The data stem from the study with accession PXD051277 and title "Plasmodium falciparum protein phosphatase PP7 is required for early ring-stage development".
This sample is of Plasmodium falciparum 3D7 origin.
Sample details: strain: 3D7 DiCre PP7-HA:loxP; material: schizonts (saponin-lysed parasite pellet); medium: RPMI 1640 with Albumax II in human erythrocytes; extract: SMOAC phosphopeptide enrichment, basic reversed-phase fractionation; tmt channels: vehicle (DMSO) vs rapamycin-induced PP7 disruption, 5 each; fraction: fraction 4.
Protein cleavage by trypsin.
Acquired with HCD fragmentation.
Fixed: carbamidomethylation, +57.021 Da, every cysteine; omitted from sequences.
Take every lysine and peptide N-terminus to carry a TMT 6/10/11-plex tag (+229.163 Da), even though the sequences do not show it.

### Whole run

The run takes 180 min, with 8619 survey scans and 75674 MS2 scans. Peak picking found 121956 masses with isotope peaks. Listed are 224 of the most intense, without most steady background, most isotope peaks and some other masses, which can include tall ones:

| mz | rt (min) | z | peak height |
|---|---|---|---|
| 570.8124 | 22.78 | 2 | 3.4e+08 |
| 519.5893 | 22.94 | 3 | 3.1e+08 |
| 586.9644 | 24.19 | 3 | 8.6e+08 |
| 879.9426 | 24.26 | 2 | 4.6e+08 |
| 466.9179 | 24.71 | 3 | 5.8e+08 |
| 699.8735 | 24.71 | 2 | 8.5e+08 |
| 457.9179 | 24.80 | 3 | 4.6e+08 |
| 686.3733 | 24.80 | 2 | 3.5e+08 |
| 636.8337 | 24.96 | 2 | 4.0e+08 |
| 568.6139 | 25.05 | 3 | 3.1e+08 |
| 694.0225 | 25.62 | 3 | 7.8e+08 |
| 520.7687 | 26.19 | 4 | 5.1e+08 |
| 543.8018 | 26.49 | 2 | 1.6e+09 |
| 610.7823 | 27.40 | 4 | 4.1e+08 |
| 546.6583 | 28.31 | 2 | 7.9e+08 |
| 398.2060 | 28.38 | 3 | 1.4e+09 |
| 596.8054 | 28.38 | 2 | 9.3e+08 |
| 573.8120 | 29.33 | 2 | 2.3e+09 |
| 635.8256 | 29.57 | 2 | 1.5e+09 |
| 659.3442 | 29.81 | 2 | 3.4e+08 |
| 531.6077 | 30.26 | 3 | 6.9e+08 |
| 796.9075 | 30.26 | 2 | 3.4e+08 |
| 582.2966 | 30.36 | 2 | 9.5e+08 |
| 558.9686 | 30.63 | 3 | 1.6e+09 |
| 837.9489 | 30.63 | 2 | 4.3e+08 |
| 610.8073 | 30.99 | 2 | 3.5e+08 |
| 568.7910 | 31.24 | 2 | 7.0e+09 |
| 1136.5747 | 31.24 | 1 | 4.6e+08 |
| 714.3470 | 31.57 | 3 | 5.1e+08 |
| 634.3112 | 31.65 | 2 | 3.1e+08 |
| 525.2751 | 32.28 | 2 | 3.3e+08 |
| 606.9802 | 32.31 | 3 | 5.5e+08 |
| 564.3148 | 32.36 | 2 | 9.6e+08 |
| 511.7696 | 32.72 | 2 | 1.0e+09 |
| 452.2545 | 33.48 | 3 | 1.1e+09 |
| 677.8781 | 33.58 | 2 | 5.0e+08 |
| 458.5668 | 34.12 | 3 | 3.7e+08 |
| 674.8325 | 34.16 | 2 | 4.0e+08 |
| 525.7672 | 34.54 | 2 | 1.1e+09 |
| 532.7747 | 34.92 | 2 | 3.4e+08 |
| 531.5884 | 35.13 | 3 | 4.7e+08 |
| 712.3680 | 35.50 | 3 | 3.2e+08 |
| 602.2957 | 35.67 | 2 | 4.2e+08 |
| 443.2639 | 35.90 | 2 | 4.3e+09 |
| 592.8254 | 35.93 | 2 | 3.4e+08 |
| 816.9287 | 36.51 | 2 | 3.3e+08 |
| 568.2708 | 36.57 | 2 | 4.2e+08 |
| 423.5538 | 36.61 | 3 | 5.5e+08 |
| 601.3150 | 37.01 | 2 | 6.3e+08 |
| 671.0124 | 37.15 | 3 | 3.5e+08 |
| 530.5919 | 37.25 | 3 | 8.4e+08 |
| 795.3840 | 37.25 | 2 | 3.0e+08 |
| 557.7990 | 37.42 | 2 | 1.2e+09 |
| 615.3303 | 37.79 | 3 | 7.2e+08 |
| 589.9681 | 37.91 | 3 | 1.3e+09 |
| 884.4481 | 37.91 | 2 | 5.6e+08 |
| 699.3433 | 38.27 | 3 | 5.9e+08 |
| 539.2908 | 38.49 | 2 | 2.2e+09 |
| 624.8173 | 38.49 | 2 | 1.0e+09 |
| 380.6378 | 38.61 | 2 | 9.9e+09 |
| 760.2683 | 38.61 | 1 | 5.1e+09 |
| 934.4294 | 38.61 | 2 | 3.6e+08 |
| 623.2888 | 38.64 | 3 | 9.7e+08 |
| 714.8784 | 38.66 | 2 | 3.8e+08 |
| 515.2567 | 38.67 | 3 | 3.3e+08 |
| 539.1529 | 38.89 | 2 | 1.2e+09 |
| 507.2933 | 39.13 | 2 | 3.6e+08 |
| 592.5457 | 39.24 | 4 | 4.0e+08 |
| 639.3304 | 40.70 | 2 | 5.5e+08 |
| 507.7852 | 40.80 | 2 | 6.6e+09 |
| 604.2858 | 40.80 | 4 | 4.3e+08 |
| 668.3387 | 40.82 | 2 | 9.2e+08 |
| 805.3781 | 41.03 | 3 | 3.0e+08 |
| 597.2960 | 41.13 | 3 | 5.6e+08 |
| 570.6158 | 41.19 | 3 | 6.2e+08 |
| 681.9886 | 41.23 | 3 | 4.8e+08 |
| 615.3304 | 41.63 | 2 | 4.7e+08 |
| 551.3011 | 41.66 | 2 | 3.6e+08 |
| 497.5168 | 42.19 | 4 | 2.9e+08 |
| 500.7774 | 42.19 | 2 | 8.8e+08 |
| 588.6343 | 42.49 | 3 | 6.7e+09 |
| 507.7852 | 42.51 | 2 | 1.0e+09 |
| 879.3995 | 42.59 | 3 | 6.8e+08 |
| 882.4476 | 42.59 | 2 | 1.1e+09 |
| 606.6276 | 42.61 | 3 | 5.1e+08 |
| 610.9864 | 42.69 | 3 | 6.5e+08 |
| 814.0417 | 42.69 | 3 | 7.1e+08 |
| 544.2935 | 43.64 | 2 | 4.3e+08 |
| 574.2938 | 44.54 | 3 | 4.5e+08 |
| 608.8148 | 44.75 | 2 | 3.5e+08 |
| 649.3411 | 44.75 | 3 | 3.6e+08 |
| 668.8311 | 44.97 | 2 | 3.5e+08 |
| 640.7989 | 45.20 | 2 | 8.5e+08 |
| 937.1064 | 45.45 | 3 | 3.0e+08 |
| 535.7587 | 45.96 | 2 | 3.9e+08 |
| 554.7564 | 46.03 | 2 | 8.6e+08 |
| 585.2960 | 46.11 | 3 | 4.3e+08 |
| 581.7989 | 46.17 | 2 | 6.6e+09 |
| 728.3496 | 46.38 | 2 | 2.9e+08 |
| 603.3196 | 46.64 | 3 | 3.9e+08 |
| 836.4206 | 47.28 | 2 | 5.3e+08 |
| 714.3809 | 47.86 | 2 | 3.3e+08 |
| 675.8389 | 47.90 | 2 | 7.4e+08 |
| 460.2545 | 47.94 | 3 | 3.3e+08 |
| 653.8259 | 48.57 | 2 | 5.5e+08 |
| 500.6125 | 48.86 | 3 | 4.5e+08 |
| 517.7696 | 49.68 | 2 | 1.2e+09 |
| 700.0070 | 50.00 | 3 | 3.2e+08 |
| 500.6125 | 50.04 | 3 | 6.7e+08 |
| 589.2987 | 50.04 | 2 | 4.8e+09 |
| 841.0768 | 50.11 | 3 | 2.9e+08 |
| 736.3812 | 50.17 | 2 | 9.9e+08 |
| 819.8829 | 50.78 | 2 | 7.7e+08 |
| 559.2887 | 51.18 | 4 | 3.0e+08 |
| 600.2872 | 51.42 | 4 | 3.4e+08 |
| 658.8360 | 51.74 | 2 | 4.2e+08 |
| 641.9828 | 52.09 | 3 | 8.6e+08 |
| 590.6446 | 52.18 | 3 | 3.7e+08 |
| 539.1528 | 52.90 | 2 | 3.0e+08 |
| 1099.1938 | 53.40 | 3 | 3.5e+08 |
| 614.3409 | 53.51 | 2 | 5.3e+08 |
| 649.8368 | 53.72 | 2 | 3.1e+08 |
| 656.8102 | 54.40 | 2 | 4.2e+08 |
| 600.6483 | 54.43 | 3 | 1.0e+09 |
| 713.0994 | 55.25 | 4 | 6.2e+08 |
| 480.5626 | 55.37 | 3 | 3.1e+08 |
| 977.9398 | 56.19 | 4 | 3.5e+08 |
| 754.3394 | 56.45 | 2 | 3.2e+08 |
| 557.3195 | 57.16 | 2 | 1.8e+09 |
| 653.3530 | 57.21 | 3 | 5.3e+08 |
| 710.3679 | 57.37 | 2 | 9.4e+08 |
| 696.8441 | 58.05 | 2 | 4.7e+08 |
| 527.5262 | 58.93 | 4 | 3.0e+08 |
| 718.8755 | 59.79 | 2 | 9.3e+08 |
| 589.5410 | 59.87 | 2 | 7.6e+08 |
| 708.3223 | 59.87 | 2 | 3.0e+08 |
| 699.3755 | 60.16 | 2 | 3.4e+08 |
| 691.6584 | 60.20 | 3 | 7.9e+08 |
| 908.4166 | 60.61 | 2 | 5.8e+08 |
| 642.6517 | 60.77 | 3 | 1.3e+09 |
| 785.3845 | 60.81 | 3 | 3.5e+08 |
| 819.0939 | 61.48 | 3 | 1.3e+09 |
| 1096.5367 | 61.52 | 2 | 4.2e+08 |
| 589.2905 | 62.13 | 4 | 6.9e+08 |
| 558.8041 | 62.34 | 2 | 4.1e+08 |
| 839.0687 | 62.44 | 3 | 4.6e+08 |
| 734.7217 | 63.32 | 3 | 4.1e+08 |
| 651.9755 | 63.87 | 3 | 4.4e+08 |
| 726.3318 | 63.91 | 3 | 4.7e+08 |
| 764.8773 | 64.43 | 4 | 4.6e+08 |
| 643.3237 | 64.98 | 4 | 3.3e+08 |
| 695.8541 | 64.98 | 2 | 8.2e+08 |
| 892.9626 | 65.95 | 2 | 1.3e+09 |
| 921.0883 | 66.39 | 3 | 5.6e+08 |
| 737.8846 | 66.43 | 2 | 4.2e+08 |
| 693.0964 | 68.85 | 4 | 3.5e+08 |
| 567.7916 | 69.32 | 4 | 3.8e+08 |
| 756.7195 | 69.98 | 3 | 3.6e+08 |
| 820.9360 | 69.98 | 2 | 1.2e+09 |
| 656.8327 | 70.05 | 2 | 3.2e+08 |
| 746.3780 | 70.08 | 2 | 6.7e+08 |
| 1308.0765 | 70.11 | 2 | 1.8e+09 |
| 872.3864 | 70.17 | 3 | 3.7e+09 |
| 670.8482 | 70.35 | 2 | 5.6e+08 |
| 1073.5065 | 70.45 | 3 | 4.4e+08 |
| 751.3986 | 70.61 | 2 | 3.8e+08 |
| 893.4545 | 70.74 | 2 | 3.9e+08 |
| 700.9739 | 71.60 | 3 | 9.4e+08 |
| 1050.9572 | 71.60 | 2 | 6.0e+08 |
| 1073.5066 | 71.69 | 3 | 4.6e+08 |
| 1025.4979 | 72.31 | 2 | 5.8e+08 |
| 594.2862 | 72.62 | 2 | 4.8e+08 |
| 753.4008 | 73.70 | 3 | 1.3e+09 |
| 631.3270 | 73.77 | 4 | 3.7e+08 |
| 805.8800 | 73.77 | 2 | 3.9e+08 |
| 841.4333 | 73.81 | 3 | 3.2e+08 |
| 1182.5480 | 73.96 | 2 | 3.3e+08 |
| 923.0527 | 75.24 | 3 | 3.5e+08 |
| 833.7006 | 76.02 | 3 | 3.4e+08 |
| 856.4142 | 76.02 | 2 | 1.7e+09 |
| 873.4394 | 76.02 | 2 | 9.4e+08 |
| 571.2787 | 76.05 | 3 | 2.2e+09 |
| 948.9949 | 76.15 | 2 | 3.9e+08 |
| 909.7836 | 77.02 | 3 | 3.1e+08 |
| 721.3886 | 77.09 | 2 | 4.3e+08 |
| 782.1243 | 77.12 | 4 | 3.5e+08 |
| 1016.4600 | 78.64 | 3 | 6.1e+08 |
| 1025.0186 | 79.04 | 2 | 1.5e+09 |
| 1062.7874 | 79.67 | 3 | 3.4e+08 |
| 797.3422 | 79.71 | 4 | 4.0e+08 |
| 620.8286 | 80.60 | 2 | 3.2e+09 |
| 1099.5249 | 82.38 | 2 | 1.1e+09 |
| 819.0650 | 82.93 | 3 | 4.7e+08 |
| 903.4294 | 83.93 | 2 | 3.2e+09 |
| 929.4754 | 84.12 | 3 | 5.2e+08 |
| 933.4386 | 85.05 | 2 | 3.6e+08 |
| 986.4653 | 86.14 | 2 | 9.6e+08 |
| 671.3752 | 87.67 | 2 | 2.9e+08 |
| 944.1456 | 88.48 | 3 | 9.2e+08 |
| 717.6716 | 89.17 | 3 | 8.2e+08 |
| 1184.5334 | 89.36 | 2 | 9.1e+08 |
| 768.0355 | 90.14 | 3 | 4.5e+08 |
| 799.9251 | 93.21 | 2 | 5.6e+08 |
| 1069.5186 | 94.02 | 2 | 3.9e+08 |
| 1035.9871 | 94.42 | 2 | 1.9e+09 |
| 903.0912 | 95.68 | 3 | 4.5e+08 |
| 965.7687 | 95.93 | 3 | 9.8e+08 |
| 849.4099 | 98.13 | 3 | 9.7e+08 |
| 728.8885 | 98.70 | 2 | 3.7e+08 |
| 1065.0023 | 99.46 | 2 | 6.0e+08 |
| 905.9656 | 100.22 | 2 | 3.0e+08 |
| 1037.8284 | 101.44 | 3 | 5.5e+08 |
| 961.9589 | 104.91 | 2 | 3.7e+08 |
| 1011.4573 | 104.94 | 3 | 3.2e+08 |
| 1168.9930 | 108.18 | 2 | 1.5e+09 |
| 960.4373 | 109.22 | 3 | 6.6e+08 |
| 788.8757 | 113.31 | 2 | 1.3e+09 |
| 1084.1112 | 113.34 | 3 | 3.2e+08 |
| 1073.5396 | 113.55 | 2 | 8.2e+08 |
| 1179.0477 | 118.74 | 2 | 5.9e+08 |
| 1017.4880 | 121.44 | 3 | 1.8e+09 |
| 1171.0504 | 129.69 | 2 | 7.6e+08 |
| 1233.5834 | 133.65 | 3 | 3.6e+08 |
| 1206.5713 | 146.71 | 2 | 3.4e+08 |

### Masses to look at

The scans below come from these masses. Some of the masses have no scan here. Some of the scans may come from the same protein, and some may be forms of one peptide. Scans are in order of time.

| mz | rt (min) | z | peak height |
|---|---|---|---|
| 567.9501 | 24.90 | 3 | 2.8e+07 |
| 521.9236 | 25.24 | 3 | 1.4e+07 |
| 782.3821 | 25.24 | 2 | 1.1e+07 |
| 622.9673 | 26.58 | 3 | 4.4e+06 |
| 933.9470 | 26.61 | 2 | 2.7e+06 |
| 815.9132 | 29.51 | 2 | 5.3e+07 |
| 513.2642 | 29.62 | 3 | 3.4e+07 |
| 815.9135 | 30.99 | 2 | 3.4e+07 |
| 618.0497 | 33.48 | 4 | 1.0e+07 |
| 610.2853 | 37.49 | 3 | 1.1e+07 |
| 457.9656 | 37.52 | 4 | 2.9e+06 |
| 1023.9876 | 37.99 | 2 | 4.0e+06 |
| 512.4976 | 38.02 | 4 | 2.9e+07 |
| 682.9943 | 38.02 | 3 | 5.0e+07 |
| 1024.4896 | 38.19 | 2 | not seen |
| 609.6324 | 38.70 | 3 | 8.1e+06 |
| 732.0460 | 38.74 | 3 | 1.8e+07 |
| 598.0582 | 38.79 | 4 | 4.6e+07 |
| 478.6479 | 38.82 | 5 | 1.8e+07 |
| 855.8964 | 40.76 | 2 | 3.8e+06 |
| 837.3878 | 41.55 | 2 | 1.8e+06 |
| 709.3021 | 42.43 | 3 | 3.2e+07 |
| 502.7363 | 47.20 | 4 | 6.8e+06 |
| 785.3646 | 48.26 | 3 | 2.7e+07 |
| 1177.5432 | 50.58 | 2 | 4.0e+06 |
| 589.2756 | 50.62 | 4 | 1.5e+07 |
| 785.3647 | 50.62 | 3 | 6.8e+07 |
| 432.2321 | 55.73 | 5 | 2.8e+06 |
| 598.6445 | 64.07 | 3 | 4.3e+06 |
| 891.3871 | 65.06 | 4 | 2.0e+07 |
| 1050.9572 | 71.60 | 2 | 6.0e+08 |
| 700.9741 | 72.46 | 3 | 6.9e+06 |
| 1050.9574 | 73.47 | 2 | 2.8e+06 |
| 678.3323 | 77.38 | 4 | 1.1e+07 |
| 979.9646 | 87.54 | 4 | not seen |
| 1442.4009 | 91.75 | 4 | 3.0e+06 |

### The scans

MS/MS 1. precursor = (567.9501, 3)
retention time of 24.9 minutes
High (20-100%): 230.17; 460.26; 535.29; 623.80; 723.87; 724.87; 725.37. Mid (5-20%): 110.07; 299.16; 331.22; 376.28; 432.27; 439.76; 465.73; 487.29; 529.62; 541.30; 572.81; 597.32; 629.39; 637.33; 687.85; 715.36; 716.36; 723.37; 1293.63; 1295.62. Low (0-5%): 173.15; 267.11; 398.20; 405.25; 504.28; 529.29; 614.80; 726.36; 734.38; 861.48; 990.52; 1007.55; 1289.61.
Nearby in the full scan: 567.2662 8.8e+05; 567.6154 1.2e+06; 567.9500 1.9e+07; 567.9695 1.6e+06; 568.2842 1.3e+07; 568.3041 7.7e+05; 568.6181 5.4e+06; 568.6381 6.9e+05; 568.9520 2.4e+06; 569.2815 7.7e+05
Ions assigned:
376.28 y1 +K
405.25 y4(2+) +YNR
331.22 b1 +T
460.26 b2 +E
597.32 b3 +H
299.16 b3(2+)
726.36 b4 +E
629.39 y3-NH3
439.76 y5-H3PO4(2+)
1007.55 y6-H3PO4
504.28 y6-H3PO4(2+)
572.81 y7-H3PO4(2+)
637.33 y8-H3PO4(2+)
398.20 b5-H3PO4(2+)
614.80 b8-H3PO4(2+)
432.27 a2
535.29 precursor-H3PO4(3+)
267.11 internal EH
110.07 immonium H
230.17 cleaved tag
Ranking:
  TEHES(+79.97)YNRK (high)
Protein: peptidylprolyl isomerase (PF3D7_0812500, Q8IAW1)

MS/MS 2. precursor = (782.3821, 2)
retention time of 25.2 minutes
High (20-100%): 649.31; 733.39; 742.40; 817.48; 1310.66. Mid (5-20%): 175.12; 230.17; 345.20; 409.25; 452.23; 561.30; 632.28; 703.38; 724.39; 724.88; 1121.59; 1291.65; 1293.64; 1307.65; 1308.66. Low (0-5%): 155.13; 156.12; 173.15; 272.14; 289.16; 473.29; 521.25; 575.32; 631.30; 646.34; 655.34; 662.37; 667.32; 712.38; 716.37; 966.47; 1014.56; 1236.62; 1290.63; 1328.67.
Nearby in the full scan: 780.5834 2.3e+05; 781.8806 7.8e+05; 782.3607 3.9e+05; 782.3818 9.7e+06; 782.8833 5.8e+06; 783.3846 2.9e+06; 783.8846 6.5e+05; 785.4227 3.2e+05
Ions assigned:
175.12 y1 +R
289.16 y2 +N
452.23 y3 +Y
345.20 b1 +D
817.48 b3 +KD
272.14 y2-NH3
521.25 y4-H3PO4
649.31 y5-H3PO4
1121.59 y7-H3PO4
561.30 y7-H3PO4(2+)
1014.56 b5-H3PO4
646.34 b7-H3PO4(2+)
733.39 precursor-H3PO4(2+)
473.29 internal KD
230.17 cleaved tag
Ranking:
  DKDQS(+79.97)YNR (high)
Protein: Structural maintenance of chromosomes protein 1, putative (PF3D7_1130700, Q8II57)

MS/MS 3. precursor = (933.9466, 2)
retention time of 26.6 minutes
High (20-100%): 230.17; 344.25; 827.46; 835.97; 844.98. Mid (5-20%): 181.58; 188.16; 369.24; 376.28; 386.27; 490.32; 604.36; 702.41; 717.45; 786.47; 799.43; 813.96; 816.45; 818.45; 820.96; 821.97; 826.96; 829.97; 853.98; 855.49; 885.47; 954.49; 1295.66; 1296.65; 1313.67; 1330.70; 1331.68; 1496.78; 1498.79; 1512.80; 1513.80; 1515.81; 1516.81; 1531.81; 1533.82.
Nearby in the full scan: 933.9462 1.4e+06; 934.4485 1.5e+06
Ions assigned:
376.28 y1 +K
490.32 y2 +N
604.36 y3 +N
717.45 y4 +I
386.27 b1 +R
702.41 b4 +TSQ
816.45 b5 +N
786.47 y5-H3PO4
799.43 b5-NH3
885.47 b6-H3PO4
230.17 cleaved tag
Ranking:
  RTSQNS(+79.97)S(+79.97)INNK (high)
Protein: peptidylprolyl isomerase (PF3D7_0812500, Q8IAW1)

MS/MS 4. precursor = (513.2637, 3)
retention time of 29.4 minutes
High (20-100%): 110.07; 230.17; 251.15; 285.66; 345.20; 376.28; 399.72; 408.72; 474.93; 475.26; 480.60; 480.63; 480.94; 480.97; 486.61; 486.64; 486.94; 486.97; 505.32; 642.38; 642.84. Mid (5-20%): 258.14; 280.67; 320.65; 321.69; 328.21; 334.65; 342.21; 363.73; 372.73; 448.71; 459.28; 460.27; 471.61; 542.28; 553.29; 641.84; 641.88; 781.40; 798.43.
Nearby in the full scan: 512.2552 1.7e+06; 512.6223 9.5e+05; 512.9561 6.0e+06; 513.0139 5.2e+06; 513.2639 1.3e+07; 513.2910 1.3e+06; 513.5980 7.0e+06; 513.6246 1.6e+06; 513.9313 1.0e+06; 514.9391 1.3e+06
Ions assigned:
376.28 y1 +K
505.32 y2 +E
642.38 y3 +H
321.69 y3(2+)
345.20 b1 +D
251.15 b2(2+) +R
334.65 b3(2+) +S(+79.97)
448.71 b5(2+) +LD
285.66 b3-H3PO4(2+)
342.21 b4-H3PO4(2+)
798.43 b5-H3PO4
399.72 b5-H3PO4(2+)
480.60 precursor-H3PO4(3+)
110.07 immonium H
230.17 cleaved tag
Ranking:
  DRS(+79.97)LDHEK (high)
Protein: peptidylprolyl isomerase (PF3D7_0812500, Q8IAW1)

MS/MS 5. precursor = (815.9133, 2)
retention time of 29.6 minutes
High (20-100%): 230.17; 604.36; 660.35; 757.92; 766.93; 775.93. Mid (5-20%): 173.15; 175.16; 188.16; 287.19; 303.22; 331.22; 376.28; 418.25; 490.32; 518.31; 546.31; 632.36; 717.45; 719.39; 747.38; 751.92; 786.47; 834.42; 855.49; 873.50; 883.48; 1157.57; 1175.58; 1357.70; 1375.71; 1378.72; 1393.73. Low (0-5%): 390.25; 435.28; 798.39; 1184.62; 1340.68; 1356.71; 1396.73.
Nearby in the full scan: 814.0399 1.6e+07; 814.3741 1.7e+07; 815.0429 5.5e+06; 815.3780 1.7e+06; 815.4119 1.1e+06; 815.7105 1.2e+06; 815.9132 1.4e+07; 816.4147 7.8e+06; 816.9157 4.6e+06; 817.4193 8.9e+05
Compared with scan 3, this peptide measures about 236.07 Da lighter. Recurring here: that scan's y1, y2, y3 and y4.
Ions assigned:
376.28 y1 +K
490.32 y2 +N
604.36 y3 +N
717.45 y4 +I
331.22 b1 +T
418.25 b2 +S
546.31 b3 +Q
660.35 b4 +N
747.38 b5 +S
786.47 y5-H3PO4
873.50 y6-H3PO4
1157.57 b9-H3PO4
303.22 a1
390.25 a2
518.31 a3
632.36 a4
719.39 a5
766.93 precursor-H3PO4(2+)
230.17 cleaved tag
Ranking:
  TSQNSS(+79.97)INNK (high)
Protein: peptidylprolyl isomerase (PF3D7_0812500, Q8IAW1)

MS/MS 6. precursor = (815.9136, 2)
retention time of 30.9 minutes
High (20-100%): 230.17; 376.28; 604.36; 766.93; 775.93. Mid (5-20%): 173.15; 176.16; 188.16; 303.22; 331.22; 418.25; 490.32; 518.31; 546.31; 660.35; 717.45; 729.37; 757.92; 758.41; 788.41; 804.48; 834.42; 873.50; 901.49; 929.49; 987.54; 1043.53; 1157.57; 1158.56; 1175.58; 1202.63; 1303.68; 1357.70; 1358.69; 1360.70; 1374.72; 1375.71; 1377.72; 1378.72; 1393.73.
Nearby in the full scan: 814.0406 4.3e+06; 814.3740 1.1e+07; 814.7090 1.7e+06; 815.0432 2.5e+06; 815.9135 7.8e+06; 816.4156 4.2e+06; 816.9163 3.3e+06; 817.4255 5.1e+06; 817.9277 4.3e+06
The same precursor as scan 5. A modification may sit on another residue here, which would move the fragments between the two sites. The peaks in common include that scan's b1, b2, b3, b4, y1, y2, y3 and y4.
Ions assigned:
376.28 y1 +K
490.32 y2 +N
604.36 y3 +N
717.45 y4 +I
804.48 y5 +S
331.22 b1 +T
418.25 b2 +S
546.31 b3 +Q
660.35 b4 +N
873.50 y6-H3PO4
987.54 y7-H3PO4
1202.63 y9-H3PO4
729.37 b5-H3PO4
929.49 b7-H3PO4
1043.53 b8-H3PO4
1157.57 b9-H3PO4
303.22 a1
518.31 a3
766.93 precursor-H3PO4(2+)
230.17 cleaved tag
Ranking:
  TSQNS(+79.97)SINNK (fairly high)
Protein: peptidylprolyl isomerase (PF3D7_0812500, Q8IAW1)

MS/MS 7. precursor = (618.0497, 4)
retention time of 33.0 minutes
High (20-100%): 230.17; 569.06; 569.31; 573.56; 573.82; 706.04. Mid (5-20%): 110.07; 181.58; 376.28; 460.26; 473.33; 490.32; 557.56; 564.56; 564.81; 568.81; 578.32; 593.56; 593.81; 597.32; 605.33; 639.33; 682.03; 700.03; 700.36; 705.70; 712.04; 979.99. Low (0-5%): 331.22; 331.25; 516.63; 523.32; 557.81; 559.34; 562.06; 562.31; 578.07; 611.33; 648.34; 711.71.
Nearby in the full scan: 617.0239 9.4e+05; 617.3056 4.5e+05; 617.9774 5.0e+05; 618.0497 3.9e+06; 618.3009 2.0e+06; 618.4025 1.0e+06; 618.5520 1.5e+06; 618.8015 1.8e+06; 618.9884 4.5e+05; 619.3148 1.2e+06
Compared with scan 1, this peptide measures about 767.34 Da heavier. The peaks in common include that scan's b1, b2, b3 and y1.
Ions assigned:
376.28 y1 +K
490.32 y2 +N
331.22 b1 +T
460.26 b2 +E
597.32 b3 +H
559.34 y3-H3PO4
523.32 y5-H3PO4(2+)
593.56 precursor-H3PO4(4+)
110.07 immonium H
230.17 cleaved tag
593.81 precursor-H3PO4(4+)+i
Ranking:
  TEHES(+79.97)YNRKES(+79.97)NK (low)
  TEHESY(+79.97)NRKES(+79.97)NK (very low)
Protein: peptidylprolyl isomerase (PF3D7_0812500, Q8IAW1)

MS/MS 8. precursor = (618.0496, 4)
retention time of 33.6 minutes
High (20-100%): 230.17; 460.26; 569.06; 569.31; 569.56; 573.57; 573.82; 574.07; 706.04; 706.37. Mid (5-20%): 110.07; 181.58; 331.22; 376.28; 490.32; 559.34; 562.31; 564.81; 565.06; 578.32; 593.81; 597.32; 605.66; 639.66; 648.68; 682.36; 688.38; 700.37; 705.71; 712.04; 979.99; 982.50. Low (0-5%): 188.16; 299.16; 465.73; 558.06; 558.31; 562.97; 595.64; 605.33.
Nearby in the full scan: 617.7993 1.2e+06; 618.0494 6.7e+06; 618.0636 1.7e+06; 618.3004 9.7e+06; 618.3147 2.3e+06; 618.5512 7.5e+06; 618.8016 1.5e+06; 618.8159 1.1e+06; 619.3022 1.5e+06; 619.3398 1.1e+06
Compared with scan 1, this peptide measures about 767.34 Da heavier. The peaks in common include that scan's b1, b2, b3, b3(2+) and y1.
Ions assigned:
376.28 y1 +K
490.32 y2 +N
331.22 b1 +T
460.26 b2 +E
597.32 b3 +H
299.16 b3(2+)
559.34 y3-H3PO4
688.38 y4-H3PO4
110.07 immonium H
230.17 cleaved tag
Ranking:
  TEHES(+79.97)YNRKES(+79.97)NK (low)
  TEHESY(+79.97)NRKES(+79.97)NK (very low)
  TEHES(+79.97)Y(+79.97)NRKESNK (very low)
Protein: peptidylprolyl isomerase (PF3D7_0812500, Q8IAW1)

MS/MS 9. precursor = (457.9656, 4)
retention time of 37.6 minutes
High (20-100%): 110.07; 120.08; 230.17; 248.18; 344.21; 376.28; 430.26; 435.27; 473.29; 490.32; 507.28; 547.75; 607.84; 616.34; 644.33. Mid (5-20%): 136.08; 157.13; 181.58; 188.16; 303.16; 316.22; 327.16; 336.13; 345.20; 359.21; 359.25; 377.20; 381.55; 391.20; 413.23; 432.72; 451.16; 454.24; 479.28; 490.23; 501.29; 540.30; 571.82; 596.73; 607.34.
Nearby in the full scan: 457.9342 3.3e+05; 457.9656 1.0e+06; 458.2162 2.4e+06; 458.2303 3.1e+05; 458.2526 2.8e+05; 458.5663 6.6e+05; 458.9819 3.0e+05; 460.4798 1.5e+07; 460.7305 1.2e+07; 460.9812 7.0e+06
Ions assigned:
376.28 y1 +K
490.32 y2 +N
344.21 b1 +N
507.28 b2 +Y
644.33 b3 +H
391.20 b4(2+) +H
596.73 b7(2+) +T(+79.97)DD
359.25 y1-NH3
473.29 y2-NH3
432.72 b5-H3PO4(2+)
490.23 b6-H3PO4(2+)
547.75 b7-H3PO4(2+)
316.22 a1
479.28 a2
616.34 a3
110.07 immonium H
120.08 immonium F
136.08 immonium Y
230.17 cleaved tag
Ranking:
  NYHHT(+79.97)DDFNK (high)
Protein: peptidylprolyl isomerase (PF3D7_0812500, Q8IAW1)

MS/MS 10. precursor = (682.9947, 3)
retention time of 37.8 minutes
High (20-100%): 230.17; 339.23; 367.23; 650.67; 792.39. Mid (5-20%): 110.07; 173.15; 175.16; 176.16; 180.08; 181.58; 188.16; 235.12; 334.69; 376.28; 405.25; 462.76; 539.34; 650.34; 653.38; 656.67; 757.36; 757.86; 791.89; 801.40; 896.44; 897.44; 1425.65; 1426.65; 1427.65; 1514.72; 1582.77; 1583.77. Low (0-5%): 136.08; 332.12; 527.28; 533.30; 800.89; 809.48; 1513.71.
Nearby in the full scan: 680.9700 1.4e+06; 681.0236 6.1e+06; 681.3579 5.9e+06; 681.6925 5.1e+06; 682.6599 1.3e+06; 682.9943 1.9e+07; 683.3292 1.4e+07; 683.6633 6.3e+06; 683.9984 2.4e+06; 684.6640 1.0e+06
Ions assigned:
376.28 y1 +K
539.34 y2 +Y
653.38 y3 +N
809.48 y4 +R
405.25 y4(2+)
462.76 y5(2+) +D
527.28 y6(2+) +E
367.23 b1 +H
1582.77 y11-H3PO4
791.89 y11-H3PO4(2+)
533.30 b3-H3PO4
896.44 b6-H3PO4
339.23 a1
650.34 precursor-H3PO4(3+)
110.07 immonium H
136.08 immonium Y
230.17 cleaved tag
897.44 b6-H3PO4+i
1583.77 y11-H3PO4+i
Ranking:
  HPS(+79.97)YAEEDRNYK (high)
Protein: peptidylprolyl isomerase (PF3D7_0812500, Q8IAW1)

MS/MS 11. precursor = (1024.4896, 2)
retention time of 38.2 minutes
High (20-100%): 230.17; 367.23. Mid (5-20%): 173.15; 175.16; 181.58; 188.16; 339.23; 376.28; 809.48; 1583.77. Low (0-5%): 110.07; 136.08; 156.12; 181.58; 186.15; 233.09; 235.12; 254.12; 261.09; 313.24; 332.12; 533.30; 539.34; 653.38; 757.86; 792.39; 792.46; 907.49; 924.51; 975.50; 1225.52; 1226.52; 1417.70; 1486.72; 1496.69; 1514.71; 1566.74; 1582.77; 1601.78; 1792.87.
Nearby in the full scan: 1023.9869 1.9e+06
Ions assigned:
376.28 y1 +K
539.34 y2 +Y
653.38 y3 +N
809.48 y4 +R
924.51 y5 +D
367.23 b1 +H
792.46 y4-NH3
907.49 y5-NH3
1582.77 y11-H3PO4
533.30 b3-H3PO4
339.23 a1
110.07 immonium H
136.08 immonium Y
230.17 cleaved tag
1583.77 y11-H3PO4+i
Ranking:
  HPS(+79.97)YAEEDRNYK at M+1 (fairly high)
Protein: peptidylprolyl isomerase (PF3D7_0812500, Q8IAW1)

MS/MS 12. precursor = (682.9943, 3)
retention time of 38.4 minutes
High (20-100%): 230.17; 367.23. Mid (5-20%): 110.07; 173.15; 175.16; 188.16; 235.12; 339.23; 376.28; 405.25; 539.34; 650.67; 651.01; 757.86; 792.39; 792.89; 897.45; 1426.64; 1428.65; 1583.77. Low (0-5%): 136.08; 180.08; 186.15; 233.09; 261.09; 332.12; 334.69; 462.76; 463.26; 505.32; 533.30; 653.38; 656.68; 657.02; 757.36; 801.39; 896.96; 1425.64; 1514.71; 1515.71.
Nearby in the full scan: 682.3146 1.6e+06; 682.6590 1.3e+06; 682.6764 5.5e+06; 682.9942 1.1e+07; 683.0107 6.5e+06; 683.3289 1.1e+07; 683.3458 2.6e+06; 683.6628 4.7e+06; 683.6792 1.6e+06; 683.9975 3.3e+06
Same precursor as scan 10. Shared peaks include scan 10's b1, y1, y2, y3, y4(2+) and y5(2+).
Ions assigned:
376.28 y1 +K
539.34 y2 +Y
653.38 y3 +N
405.25 y4(2+) +R
462.76 y5(2+) +D
367.23 b1 +H
533.30 b3-H3PO4
339.23 a1
110.07 immonium H
136.08 immonium Y
230.17 cleaved tag
463.26 y5(2+)+i
Ranking:
  HPS(+79.97)YAEEDRNYK (low)
  HPSY(+79.97)AEEDRNYK (low)
Protein: peptidylprolyl isomerase (PF3D7_0812500, Q8IAW1)

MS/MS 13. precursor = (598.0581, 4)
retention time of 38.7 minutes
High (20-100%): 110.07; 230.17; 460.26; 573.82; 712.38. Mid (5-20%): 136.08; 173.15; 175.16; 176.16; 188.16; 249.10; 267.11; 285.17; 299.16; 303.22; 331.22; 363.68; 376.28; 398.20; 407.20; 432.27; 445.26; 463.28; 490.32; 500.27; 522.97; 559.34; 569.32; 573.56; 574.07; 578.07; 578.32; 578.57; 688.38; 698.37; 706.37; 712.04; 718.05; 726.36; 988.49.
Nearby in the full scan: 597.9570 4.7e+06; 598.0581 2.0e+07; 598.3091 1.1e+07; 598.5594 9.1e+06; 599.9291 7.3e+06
Against scan 1, this peptide measures about 687.37 Da heavier. Recurring here: that scan's b1, b2, b3(2+), b4 and y1.
Ions assigned:
376.28 y1 +K
490.32 y2 +N
331.22 b1 +T
460.26 b2 +E
299.16 b3(2+) +H
726.36 b4 +E
363.68 b4(2+)
407.20 b5(2+) +S
559.34 y3-H3PO4
688.38 y4-H3PO4
398.20 b5-H2O(2+)
303.22 a1
432.27 a2
569.32 a3
698.37 a4
573.56 precursor-H3PO4(4+)
249.10 internal EH-H2O
267.11 internal EH
110.07 immonium H
136.08 immonium Y
230.17 cleaved tag
573.82 precursor-H3PO4(4+)+i
574.07 precursor-H3PO4(4+)+2i
Ranking:
  TEHESYNRKES(+79.97)NK (fairly high)
  TEHES(+79.97)YNRKESNK (very low)
Protein: peptidylprolyl isomerase (PF3D7_0812500, Q8IAW1)

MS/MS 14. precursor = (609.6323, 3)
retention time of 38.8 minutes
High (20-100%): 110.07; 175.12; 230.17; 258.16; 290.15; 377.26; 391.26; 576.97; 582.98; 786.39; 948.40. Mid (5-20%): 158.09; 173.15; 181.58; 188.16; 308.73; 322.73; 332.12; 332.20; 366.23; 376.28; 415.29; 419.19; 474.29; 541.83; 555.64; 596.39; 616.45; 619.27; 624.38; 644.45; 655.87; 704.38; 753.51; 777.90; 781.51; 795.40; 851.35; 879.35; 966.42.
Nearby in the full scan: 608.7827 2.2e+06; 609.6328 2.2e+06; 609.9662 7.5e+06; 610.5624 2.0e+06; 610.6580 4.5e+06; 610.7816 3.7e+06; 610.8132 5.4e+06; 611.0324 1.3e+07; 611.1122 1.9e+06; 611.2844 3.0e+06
Ions assigned:
175.12 y1 +R
290.15 y2 +D
419.19 y3 +E
619.27 y5 +AE
644.45 b2 +GK
322.73 b2(2+)
781.51 b3 +H
391.26 b3(2+)
158.09 y1-NH3
851.35 y7-H3PO4
948.40 y8-H3PO4
474.29 b5-H3PO4(2+)
655.87 b8-H3PO4(2+)
777.90 b10-H3PO4(2+)
616.45 a2
753.51 a3
576.97 precursor-H3PO4(3+)
110.07 immonium H
230.17 cleaved tag
Ranking:
  GKHPS(+79.97)YAEEDR (high)
Protein: peptidylprolyl isomerase (PF3D7_0812500, Q8IAW1)

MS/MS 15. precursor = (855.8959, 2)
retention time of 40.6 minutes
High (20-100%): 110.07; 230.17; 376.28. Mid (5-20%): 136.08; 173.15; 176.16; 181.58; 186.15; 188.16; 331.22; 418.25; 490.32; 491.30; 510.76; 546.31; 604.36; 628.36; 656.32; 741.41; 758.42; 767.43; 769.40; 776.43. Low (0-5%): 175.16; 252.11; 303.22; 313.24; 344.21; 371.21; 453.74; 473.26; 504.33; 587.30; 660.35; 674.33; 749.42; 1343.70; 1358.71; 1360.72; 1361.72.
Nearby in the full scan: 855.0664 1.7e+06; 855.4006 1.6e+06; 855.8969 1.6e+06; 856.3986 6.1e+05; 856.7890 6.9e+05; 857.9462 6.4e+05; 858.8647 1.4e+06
Against scan 6, the neutral mass is about 79.96 Da heavier. The peaks in common include scan 6's b1, b2, b3, b4, y1, y2 and y3.
Ions assigned:
376.28 y1 +K
490.32 y2 +N
604.36 y3 +N
331.22 b1 +T
418.25 b2 +S
546.31 b3 +Q
660.35 b4 +N
303.22 a1
230.17 cleaved tag
Ranking:
  TSQNS(+79.97)S(+79.97)INNK (high)
Protein: peptidylprolyl isomerase (PF3D7_0812500, Q8IAW1)

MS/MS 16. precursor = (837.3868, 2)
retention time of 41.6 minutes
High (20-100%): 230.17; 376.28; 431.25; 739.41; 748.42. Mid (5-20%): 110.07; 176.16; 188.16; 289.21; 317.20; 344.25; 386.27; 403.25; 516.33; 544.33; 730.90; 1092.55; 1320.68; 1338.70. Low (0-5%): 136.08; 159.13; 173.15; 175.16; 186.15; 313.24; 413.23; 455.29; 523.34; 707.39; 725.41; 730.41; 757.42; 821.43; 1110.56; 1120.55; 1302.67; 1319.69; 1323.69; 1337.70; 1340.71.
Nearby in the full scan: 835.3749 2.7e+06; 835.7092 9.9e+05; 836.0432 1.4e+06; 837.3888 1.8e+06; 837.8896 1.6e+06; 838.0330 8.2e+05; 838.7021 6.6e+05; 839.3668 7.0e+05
Ions assigned:
376.28 y1 +K
523.34 y2 +F
386.27 b1 +R
455.29 b2-H3PO4
230.17 cleaved tag
Ranking:
  RS(+79.97)ESNS(+79.97)TFK (very low)
  RS(+79.97)ES(+79.97)NSTFK (very low)
  RS(+79.97)ESNST(+79.97)FK (very low)
  RSES(+79.97)NS(+79.97)TFK (very low)
Protein: peptidylprolyl isomerase (PF3D7_0812500, Q8IAW1), if the peptide is right

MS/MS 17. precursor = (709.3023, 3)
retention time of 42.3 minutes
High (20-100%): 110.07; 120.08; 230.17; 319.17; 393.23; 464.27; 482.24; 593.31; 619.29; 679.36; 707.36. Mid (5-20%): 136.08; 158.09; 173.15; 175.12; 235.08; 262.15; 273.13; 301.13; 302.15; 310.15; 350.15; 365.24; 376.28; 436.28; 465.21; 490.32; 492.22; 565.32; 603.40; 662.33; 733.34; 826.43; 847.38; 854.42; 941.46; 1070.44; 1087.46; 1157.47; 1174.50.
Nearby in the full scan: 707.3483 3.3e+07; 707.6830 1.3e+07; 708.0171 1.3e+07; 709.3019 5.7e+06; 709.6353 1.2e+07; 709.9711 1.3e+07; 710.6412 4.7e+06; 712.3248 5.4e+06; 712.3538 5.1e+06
Ions assigned:
175.12 y1 +R
262.15 y2 +S
319.17 y3 +G
482.24 y4 +Y
619.29 y5 +H
310.15 y5(2+)
733.34 y6 +N
847.38 y7 +N
393.23 b1 +Y
464.27 b2 +A
593.31 b3 +E
707.36 b4 +N
854.42 b5 +F
941.46 b6 +S
158.09 y1-NH3
302.15 y3-NH3
465.21 y4-NH3
1087.46 y10-H3PO4
1174.50 y11-H3PO4
365.24 a1
436.28 a2
565.32 a3
679.36 a4
826.43 a5
273.13 internal HY-CO
301.13 internal HY
110.07 immonium H
120.08 immonium F
136.08 immonium Y
230.17 cleaved tag
Ranking:
  YAENFSGS(+79.97)NNNHYGSR (high)
Protein: Structural maintenance of chromosomes protein 1, putative (PF3D7_1130700, Q8II57)

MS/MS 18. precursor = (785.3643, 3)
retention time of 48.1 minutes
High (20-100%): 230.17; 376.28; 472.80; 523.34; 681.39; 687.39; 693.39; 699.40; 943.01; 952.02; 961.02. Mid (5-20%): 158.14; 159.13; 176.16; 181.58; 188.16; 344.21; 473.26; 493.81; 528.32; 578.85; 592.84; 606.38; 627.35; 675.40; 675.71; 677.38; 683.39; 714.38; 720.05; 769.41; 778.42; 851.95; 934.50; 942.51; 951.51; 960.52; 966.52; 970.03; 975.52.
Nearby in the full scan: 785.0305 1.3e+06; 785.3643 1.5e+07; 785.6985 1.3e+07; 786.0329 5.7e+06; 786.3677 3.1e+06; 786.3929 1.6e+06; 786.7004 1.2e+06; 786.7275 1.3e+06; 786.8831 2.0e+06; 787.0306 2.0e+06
Ions assigned:
376.28 y1 +K
523.34 y2 +F
344.21 b1 +N
473.26 b2 +E
493.81 b4(2+) +KR
606.38 y3-H3PO4
528.32 b5-H3PO4(2+)
592.84 b6-H3PO4(2+)
230.17 cleaved tag
Ranking:
  NEKRS(+79.97)ESNS(+79.97)T(+79.97)FK (medium)
  NEKRS(+79.97)ES(+79.97)NST(+79.97)FK (very low)
Protein: peptidylprolyl isomerase (PF3D7_0812500, Q8IAW1)

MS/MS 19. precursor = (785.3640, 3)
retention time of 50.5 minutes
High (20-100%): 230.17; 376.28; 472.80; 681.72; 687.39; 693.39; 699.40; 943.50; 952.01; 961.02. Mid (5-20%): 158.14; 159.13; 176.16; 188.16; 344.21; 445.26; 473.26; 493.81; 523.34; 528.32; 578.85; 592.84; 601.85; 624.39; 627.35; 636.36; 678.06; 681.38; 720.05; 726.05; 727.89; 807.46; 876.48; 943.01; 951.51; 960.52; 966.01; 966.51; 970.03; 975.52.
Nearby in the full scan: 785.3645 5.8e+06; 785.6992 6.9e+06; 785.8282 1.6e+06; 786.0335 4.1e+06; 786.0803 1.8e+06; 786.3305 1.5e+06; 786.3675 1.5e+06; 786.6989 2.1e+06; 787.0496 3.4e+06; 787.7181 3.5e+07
Ions assigned:
376.28 y1 +K
523.34 y2 +F
624.39 y3 +T
344.21 b1 +N
473.26 b2 +E
493.81 b4(2+) +KR
807.46 y5-H3PO4
528.32 b5-H3PO4(2+)
592.84 b6-H3PO4(2+)
445.26 a2
230.17 cleaved tag
Ranking:
  NEKRS(+79.97)ES(+79.97)NS(+79.97)TFK (fairly high)
Protein: peptidylprolyl isomerase (PF3D7_0812500, Q8IAW1)

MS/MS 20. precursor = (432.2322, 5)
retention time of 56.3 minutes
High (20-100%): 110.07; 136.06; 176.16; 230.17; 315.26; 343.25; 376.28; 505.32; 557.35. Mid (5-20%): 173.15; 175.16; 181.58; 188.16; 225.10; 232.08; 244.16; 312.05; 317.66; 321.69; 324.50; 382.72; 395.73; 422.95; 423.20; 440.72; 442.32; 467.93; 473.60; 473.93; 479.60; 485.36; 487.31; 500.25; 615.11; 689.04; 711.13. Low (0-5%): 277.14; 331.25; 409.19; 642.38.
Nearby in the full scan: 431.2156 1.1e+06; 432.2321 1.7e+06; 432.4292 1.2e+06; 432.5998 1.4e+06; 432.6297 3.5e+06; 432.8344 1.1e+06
Compared with scan 4, the neutral mass is about 619.36 Da heavier. Shared peaks include that scan's y1, y2, y3 and y3(2+).
Ions assigned:
376.28 y1 +K
505.32 y2 +E
642.38 y3 +H
321.69 y3(2+)
343.25 b1 +L
442.32 b2 +V
487.31 y2-H2O
244.16 y2-H2O(2+)
315.26 a1
409.19 internal HRD
110.07 immonium H
230.17 cleaved tag
Ranking:
  LVNHRDRS(+79.97)LDHEK (fairly high)
Protein: peptidylprolyl isomerase (PF3D7_0812500, Q8IAW1)

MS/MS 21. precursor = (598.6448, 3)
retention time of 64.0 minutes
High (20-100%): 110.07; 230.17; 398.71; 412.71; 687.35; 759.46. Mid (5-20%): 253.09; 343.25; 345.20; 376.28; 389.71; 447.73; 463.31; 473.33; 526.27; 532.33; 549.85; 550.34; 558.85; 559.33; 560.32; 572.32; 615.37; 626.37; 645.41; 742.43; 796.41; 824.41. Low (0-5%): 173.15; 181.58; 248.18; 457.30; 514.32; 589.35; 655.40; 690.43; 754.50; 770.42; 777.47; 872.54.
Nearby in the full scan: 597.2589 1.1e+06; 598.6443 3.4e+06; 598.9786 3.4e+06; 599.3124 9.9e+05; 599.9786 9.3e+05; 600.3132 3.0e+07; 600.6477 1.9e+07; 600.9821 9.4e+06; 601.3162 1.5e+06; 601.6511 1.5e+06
Ions assigned:
376.28 y1 +K
463.31 y2 +S
343.25 b1 +I
457.30 b2 +N
572.32 b3 +D
687.35 b4 +D
824.41 b5 +H
412.71 b5(2+)
526.27 b7(2+) +IN
532.33 y3-H3PO4
645.41 y4-H3PO4
759.46 y5-H3PO4
872.54 y6-H3PO4
796.41 a5
253.09 internal DH
110.07 immonium H
230.17 cleaved tag
Ranking:
  INDDHINIS(+79.97)SK (fairly high)
Protein: peptidylprolyl isomerase (PF3D7_0812500, Q8IAW1)

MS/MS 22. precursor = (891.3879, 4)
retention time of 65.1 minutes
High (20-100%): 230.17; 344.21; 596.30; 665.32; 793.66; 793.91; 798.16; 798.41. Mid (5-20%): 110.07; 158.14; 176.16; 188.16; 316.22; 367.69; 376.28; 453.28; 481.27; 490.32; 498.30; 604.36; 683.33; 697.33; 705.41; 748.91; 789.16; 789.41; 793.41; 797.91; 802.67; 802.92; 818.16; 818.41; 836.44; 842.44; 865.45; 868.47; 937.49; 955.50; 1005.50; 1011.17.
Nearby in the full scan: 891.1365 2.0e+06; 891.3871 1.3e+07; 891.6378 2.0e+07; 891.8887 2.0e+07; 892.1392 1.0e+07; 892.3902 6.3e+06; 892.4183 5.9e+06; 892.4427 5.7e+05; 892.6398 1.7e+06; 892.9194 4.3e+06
Ions assigned:
376.28 y1 +K
490.32 y2 +N
604.36 y3 +N
705.41 y4 +T
868.47 y5 +Y
955.50 y6 +S
344.21 b1 +N
481.27 b2 +H
596.30 b3 +D
683.33 b4 +S
937.49 y6-H2O
748.91 y9-H3PO4(2+)
665.32 b4-H2O
316.22 a1
453.28 a2
110.07 immonium H
230.17 cleaved tag
Ranking:
  NHDSPY(+79.97)ERNS(+79.97)VS(+79.97)IS(+79.97)KDSYTNNK (very low)
  NHDS(+79.97)PYERNS(+79.97)VS(+79.97)IS(+79.97)KDSYTNNK (very low)
  NHDSPY(+79.97)ERNS(+79.97)VS(+79.97)ISKDS(+79.97)YTNNK (very low)
  NHDS(+79.97)PY(+79.97)ERNS(+79.97)VSIS(+79.97)KDSYTNNK (very low)
Protein: peptidylprolyl isomerase (PF3D7_0812500, Q8IAW1), if the peptide is right

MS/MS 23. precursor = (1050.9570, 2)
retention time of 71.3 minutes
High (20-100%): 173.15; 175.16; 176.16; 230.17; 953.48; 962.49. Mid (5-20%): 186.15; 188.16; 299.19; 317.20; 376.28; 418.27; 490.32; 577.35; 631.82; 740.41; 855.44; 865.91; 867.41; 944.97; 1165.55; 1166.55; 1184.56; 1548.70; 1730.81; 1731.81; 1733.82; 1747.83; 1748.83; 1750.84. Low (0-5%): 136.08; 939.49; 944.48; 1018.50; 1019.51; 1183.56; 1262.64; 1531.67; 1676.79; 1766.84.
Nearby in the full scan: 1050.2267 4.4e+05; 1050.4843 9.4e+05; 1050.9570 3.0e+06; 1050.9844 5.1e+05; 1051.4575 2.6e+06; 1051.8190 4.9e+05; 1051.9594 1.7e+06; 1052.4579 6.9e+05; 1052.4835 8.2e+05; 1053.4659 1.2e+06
Ions assigned:
376.28 y1 +K
490.32 y2 +N
577.35 y3 +S
740.41 y4 +Y
855.44 y5 +D
1018.50 y6 +Y
317.20 b1 +S
136.08 immonium Y
230.17 cleaved tag
1019.51 y6+i
Ranking:
  SFS(+79.97)ES(+79.97)RYDYSNK (low)
  S(+79.97)FS(+79.97)ESRYDYSNK (very low)
  S(+79.97)FSES(+79.97)RYDYSNK (very low)
Protein: peptidylprolyl isomerase (PF3D7_0812500, Q8IAW1), if the peptide is right

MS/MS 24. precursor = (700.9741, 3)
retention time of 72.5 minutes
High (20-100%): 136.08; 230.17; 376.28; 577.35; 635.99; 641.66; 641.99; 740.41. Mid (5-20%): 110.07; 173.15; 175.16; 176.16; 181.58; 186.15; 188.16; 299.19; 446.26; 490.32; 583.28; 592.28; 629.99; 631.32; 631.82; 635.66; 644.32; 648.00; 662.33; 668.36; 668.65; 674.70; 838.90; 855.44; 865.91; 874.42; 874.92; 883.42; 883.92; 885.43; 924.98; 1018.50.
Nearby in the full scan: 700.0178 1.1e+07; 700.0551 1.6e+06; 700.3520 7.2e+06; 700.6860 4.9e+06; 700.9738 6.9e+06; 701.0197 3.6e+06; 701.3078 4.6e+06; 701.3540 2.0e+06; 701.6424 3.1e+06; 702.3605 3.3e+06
Ions assigned:
376.28 y1 +K
490.32 y2 +N
577.35 y3 +S
740.41 y4 +Y
855.44 y5 +D
1018.50 y6 +Y
446.26 b2-H3PO4
662.33 b4-H3PO4
136.08 immonium Y
230.17 cleaved tag
Ranking:
  S(+79.97)FSES(+79.97)RYDYSNK (medium)
  S(+79.97)FS(+79.97)ESRYDYSNK (very low)
Protein: peptidylprolyl isomerase (PF3D7_0812500, Q8IAW1)

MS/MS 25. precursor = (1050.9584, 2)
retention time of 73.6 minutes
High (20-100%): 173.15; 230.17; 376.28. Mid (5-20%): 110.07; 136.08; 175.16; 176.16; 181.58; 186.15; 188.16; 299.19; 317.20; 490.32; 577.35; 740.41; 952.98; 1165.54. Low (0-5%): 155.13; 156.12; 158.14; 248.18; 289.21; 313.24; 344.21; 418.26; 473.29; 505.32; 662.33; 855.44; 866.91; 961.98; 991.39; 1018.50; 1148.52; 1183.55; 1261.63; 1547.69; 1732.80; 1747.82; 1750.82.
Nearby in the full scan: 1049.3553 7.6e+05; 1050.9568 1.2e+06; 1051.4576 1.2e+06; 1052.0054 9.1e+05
Ions assigned:
376.28 y1 +K
490.32 y2 +N
577.35 y3 +S
740.41 y4 +Y
855.44 y5 +D
1018.50 y6 +Y
317.20 b1 +S
473.29 y2-NH3
662.33 b4-H3PO4
289.21 a1
136.08 immonium Y
230.17 cleaved tag
Ranking:
  SFS(+79.97)ES(+79.97)RYDYSNK (medium)
  S(+79.97)FSES(+79.97)RYDYSNK (very low)
  S(+79.97)FS(+79.97)ESRYDYSNK (very low)
Protein: peptidylprolyl isomerase (PF3D7_0812500, Q8IAW1)

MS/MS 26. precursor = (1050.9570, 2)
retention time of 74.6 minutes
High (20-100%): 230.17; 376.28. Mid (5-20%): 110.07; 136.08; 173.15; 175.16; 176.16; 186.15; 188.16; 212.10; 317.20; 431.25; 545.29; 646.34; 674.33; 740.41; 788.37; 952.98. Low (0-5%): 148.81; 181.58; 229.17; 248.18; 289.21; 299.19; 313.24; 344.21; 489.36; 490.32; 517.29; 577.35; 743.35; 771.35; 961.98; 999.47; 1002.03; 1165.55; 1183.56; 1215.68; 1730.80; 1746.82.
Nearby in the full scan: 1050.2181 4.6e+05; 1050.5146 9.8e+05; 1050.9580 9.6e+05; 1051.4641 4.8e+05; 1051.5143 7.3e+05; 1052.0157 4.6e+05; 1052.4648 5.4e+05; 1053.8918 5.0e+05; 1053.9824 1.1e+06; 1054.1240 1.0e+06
Ions assigned:
376.28 y1 +K
490.32 y2 +N
577.35 y3 +S
740.41 y4 +Y
317.20 b1 +S
289.21 a1
136.08 immonium Y
230.17 cleaved tag
Ranking:
  SFS(+79.97)ESRY(+79.97)DYSNK (very low)
  SFSES(+79.97)RY(+79.97)DYSNK (very low)
  SFS(+79.97)ES(+79.97)RYDYSNK (very low)
  SFS(+79.97)ESRYDY(+79.97)SNK (very low)
Protein: peptidylprolyl isomerase (PF3D7_0812500, Q8IAW1), if the peptide is right

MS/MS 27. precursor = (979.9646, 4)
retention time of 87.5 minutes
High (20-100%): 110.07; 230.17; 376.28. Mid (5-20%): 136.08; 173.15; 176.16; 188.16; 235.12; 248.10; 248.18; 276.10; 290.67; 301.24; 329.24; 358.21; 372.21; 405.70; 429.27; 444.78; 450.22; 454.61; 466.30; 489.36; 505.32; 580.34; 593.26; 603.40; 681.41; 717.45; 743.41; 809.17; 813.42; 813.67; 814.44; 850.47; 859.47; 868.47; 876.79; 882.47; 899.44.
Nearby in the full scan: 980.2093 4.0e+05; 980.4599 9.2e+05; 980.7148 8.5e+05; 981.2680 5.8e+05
Ions assigned:
376.28 y1 +K
489.36 y2 +L
603.40 y3 +N
717.45 y4 +N
429.27 b2 +AQ
405.70 b5(2+) +HED
593.26 b8(2+) +M(+15.99)NN
110.07 immonium H
230.17 cleaved tag
Ranking:
  AQHEDM(+15.99)NNVQSIIPHDDSIIT(+79.97)PS(+79.97)NHNNLK at M+1 (very low)
  AQHEDM(+15.99)NNVQS(+79.97)IIPHDDSIIT(+79.97)PSNHNNLK at M+1 (very low)
  AQHEDM(+15.99)NNVQSIIPHDDS(+79.97)IIT(+79.97)PSNHNNLK at M+1 (very low)
  AQHEDM(+15.99)NNVQS(+79.97)IIPHDDSIITPS(+79.97)NHNNLK at M+1 (very low)
Protein: Structural maintenance of chromosomes protein 1, putative (PF3D7_1130700, Q8II57), if the peptide is right

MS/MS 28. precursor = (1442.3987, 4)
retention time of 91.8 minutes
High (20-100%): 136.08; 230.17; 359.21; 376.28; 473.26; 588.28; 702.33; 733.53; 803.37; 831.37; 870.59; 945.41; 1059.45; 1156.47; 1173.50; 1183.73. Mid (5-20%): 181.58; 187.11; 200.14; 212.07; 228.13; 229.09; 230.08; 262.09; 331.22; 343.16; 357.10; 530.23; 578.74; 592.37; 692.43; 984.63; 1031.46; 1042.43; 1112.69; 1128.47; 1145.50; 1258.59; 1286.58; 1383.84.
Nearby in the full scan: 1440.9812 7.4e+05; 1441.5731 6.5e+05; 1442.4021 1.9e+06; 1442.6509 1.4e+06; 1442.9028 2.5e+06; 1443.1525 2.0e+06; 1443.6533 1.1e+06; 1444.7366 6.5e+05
Ions assigned:
376.28 y1 +K
831.37 y4 +NT(+79.97)C
945.41 y5 +N
1059.45 y6 +N
530.23 y6(2+)
1173.50 y7 +N
1286.58 y8 +I
331.22 b1 +T
1042.43 y6-NH3
1156.47 y7-NH3
578.74 y7-NH3(2+)
230.17 cleaved tag
Ranking:
  TIHS(+79.97)FNS(+79.97)LFWHWITEMFEDSIKWRTEHENCINNNNT(+79.97)CK (very low)
  TIHS(+79.97)FNSLFWHWITEMFEDS(+79.97)IKWRTEHENCINNNNT(+79.97)CK (very low)
  TIHS(+79.97)FNSLFWHWIT(+79.97)EMFEDSIKWRTEHENCINNNNT(+79.97)CK (very low)
  TIHS(+79.97)FNSLFWHWITEMFEDSIKWRT(+79.97)EHENCINNNNT(+79.97)CK (very low)
Protein: EMP1 protein (A0A5P1A034), if the peptide is right

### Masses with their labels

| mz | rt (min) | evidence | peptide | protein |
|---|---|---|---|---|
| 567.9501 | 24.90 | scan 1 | TEHES(+79.97)YNRK | peptidylprolyl isomerase (Q8IAW1) |
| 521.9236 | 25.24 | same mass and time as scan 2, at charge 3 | DKDQS(+79.97)YNR | Structural maintenance of chromosomes protein 1, putative (Q8II57) |
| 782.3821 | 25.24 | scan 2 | DKDQS(+79.97)YNR | Structural maintenance of chromosomes protein 1, putative (Q8II57) |
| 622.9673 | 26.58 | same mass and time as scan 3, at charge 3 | RTSQNS(+79.97)S(+79.97)INNK | peptidylprolyl isomerase (Q8IAW1) |
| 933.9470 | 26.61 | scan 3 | RTSQNS(+79.97)S(+79.97)INNK | peptidylprolyl isomerase (Q8IAW1) |
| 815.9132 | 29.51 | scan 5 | TSQNSS(+79.97)INNK | peptidylprolyl isomerase (Q8IAW1) |
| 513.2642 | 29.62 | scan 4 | DRS(+79.97)LDHEK | peptidylprolyl isomerase (Q8IAW1) |
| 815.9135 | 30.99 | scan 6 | TSQNS(+79.97)SINNK | peptidylprolyl isomerase (Q8IAW1) |
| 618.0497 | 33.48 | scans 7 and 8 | TEHES(+79.97)YNRKES(+79.97)NK (site uncertain) | peptidylprolyl isomerase (Q8IAW1) |
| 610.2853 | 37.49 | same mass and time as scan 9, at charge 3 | NYHHT(+79.97)DDFNK | peptidylprolyl isomerase (Q8IAW1) |
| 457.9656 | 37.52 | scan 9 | NYHHT(+79.97)DDFNK | peptidylprolyl isomerase (Q8IAW1) |
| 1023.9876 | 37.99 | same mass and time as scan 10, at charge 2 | HPS(+79.97)YAEEDRNYK | peptidylprolyl isomerase (Q8IAW1) |
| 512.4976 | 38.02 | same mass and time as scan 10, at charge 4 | HPS(+79.97)YAEEDRNYK | peptidylprolyl isomerase (Q8IAW1) |
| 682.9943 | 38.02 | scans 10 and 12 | HPS(+79.97)YAEEDRNYK | peptidylprolyl isomerase (Q8IAW1) |
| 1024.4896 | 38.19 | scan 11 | HPS(+79.97)YAEEDRNYK at M+1 | peptidylprolyl isomerase (Q8IAW1) |
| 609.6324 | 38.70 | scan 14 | GKHPS(+79.97)YAEEDR | peptidylprolyl isomerase (Q8IAW1) |
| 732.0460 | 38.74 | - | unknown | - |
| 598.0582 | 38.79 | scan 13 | TEHESYNRKES(+79.97)NK (site uncertain) | peptidylprolyl isomerase (Q8IAW1) |
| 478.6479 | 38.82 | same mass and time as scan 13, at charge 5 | TEHESYNRKES(+79.97)NK (site uncertain) | peptidylprolyl isomerase (Q8IAW1) |
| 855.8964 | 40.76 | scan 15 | TSQNS(+79.97)S(+79.97)INNK | peptidylprolyl isomerase (Q8IAW1) |
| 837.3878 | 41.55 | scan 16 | RS(+79.97)ESNS(+79.97)TFK (only a guess) | peptidylprolyl isomerase (Q8IAW1), if the peptide is right |
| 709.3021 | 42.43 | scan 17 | YAENFSGS(+79.97)NNNHYGSR | Structural maintenance of chromosomes protein 1, putative (Q8II57) |
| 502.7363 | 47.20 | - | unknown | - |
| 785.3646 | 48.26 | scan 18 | NEKRS(+79.97)ESNS(+79.97)T(+79.97)FK (site uncertain) | peptidylprolyl isomerase (Q8IAW1) |
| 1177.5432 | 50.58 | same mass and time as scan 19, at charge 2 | NEKRS(+79.97)ES(+79.97)NS(+79.97)TFK | peptidylprolyl isomerase (Q8IAW1) |
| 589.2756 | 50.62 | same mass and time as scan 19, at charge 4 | NEKRS(+79.97)ES(+79.97)NS(+79.97)TFK | peptidylprolyl isomerase (Q8IAW1) |
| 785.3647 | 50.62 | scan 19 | NEKRS(+79.97)ES(+79.97)NS(+79.97)TFK | peptidylprolyl isomerase (Q8IAW1) |
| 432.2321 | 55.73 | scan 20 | LVNHRDRS(+79.97)LDHEK | peptidylprolyl isomerase (Q8IAW1) |
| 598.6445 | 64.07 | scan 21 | INDDHINIS(+79.97)SK | peptidylprolyl isomerase (Q8IAW1) |
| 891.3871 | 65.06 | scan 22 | NHDSPY(+79.97)ERNS(+79.97)VS(+79.97)IS(+79.97)KDSYTNNK (only a guess) | peptidylprolyl isomerase (Q8IAW1), if the peptide is right |
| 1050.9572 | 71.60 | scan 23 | SFS(+79.97)ES(+79.97)RYDYSNK (uncertain) | peptidylprolyl isomerase (Q8IAW1), if the peptide is right |
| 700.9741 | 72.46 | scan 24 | S(+79.97)FSES(+79.97)RYDYSNK (site uncertain) | peptidylprolyl isomerase (Q8IAW1) |
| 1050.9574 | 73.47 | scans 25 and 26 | SFS(+79.97)ES(+79.97)RYDYSNK (site uncertain) | peptidylprolyl isomerase (Q8IAW1) |
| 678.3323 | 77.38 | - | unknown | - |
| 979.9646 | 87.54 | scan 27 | AQHEDM(+15.99)NNVQSIIPHDDSIIT(+79.97)PS(+79.97)NHNNLK at M+1 (only a guess) | Structural maintenance of chromosomes protein 1, putative (Q8II57), if the peptide is right |
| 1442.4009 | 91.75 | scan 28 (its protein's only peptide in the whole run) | TIHS(+79.97)FNS(+79.97)LFWHWITEMFEDSIKWRTEHENCINNNNT(+79.97)CK (only a guess) | EMP1 protein (A0A5P1A034), if the peptide is right (rests on one peptide) |

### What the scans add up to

- Scans 1, 3, 4, 5, 6, 7, 8, 9, 10, 11, 12, 13, 14, 15, 18, 19, 20, 21, 24 and 25: 12 peptides of peptidylprolyl isomerase (PF3D7_0812500, Q8IAW1). These scans cover residues 546-557, 566-589, 622-635, 762-771, 780-790, 844-856 and 884-895 of its 958 residues. Scans 16, 22, 23 and 26 may belong here too.
- Scans 2 and 17: 2 peptides of Structural maintenance of chromosomes protein 1, putative (PF3D7_1130700, Q8II57). These scans cover residues 158-173 and 243-250 of its 1818 residues. Scan 27 may belong here too.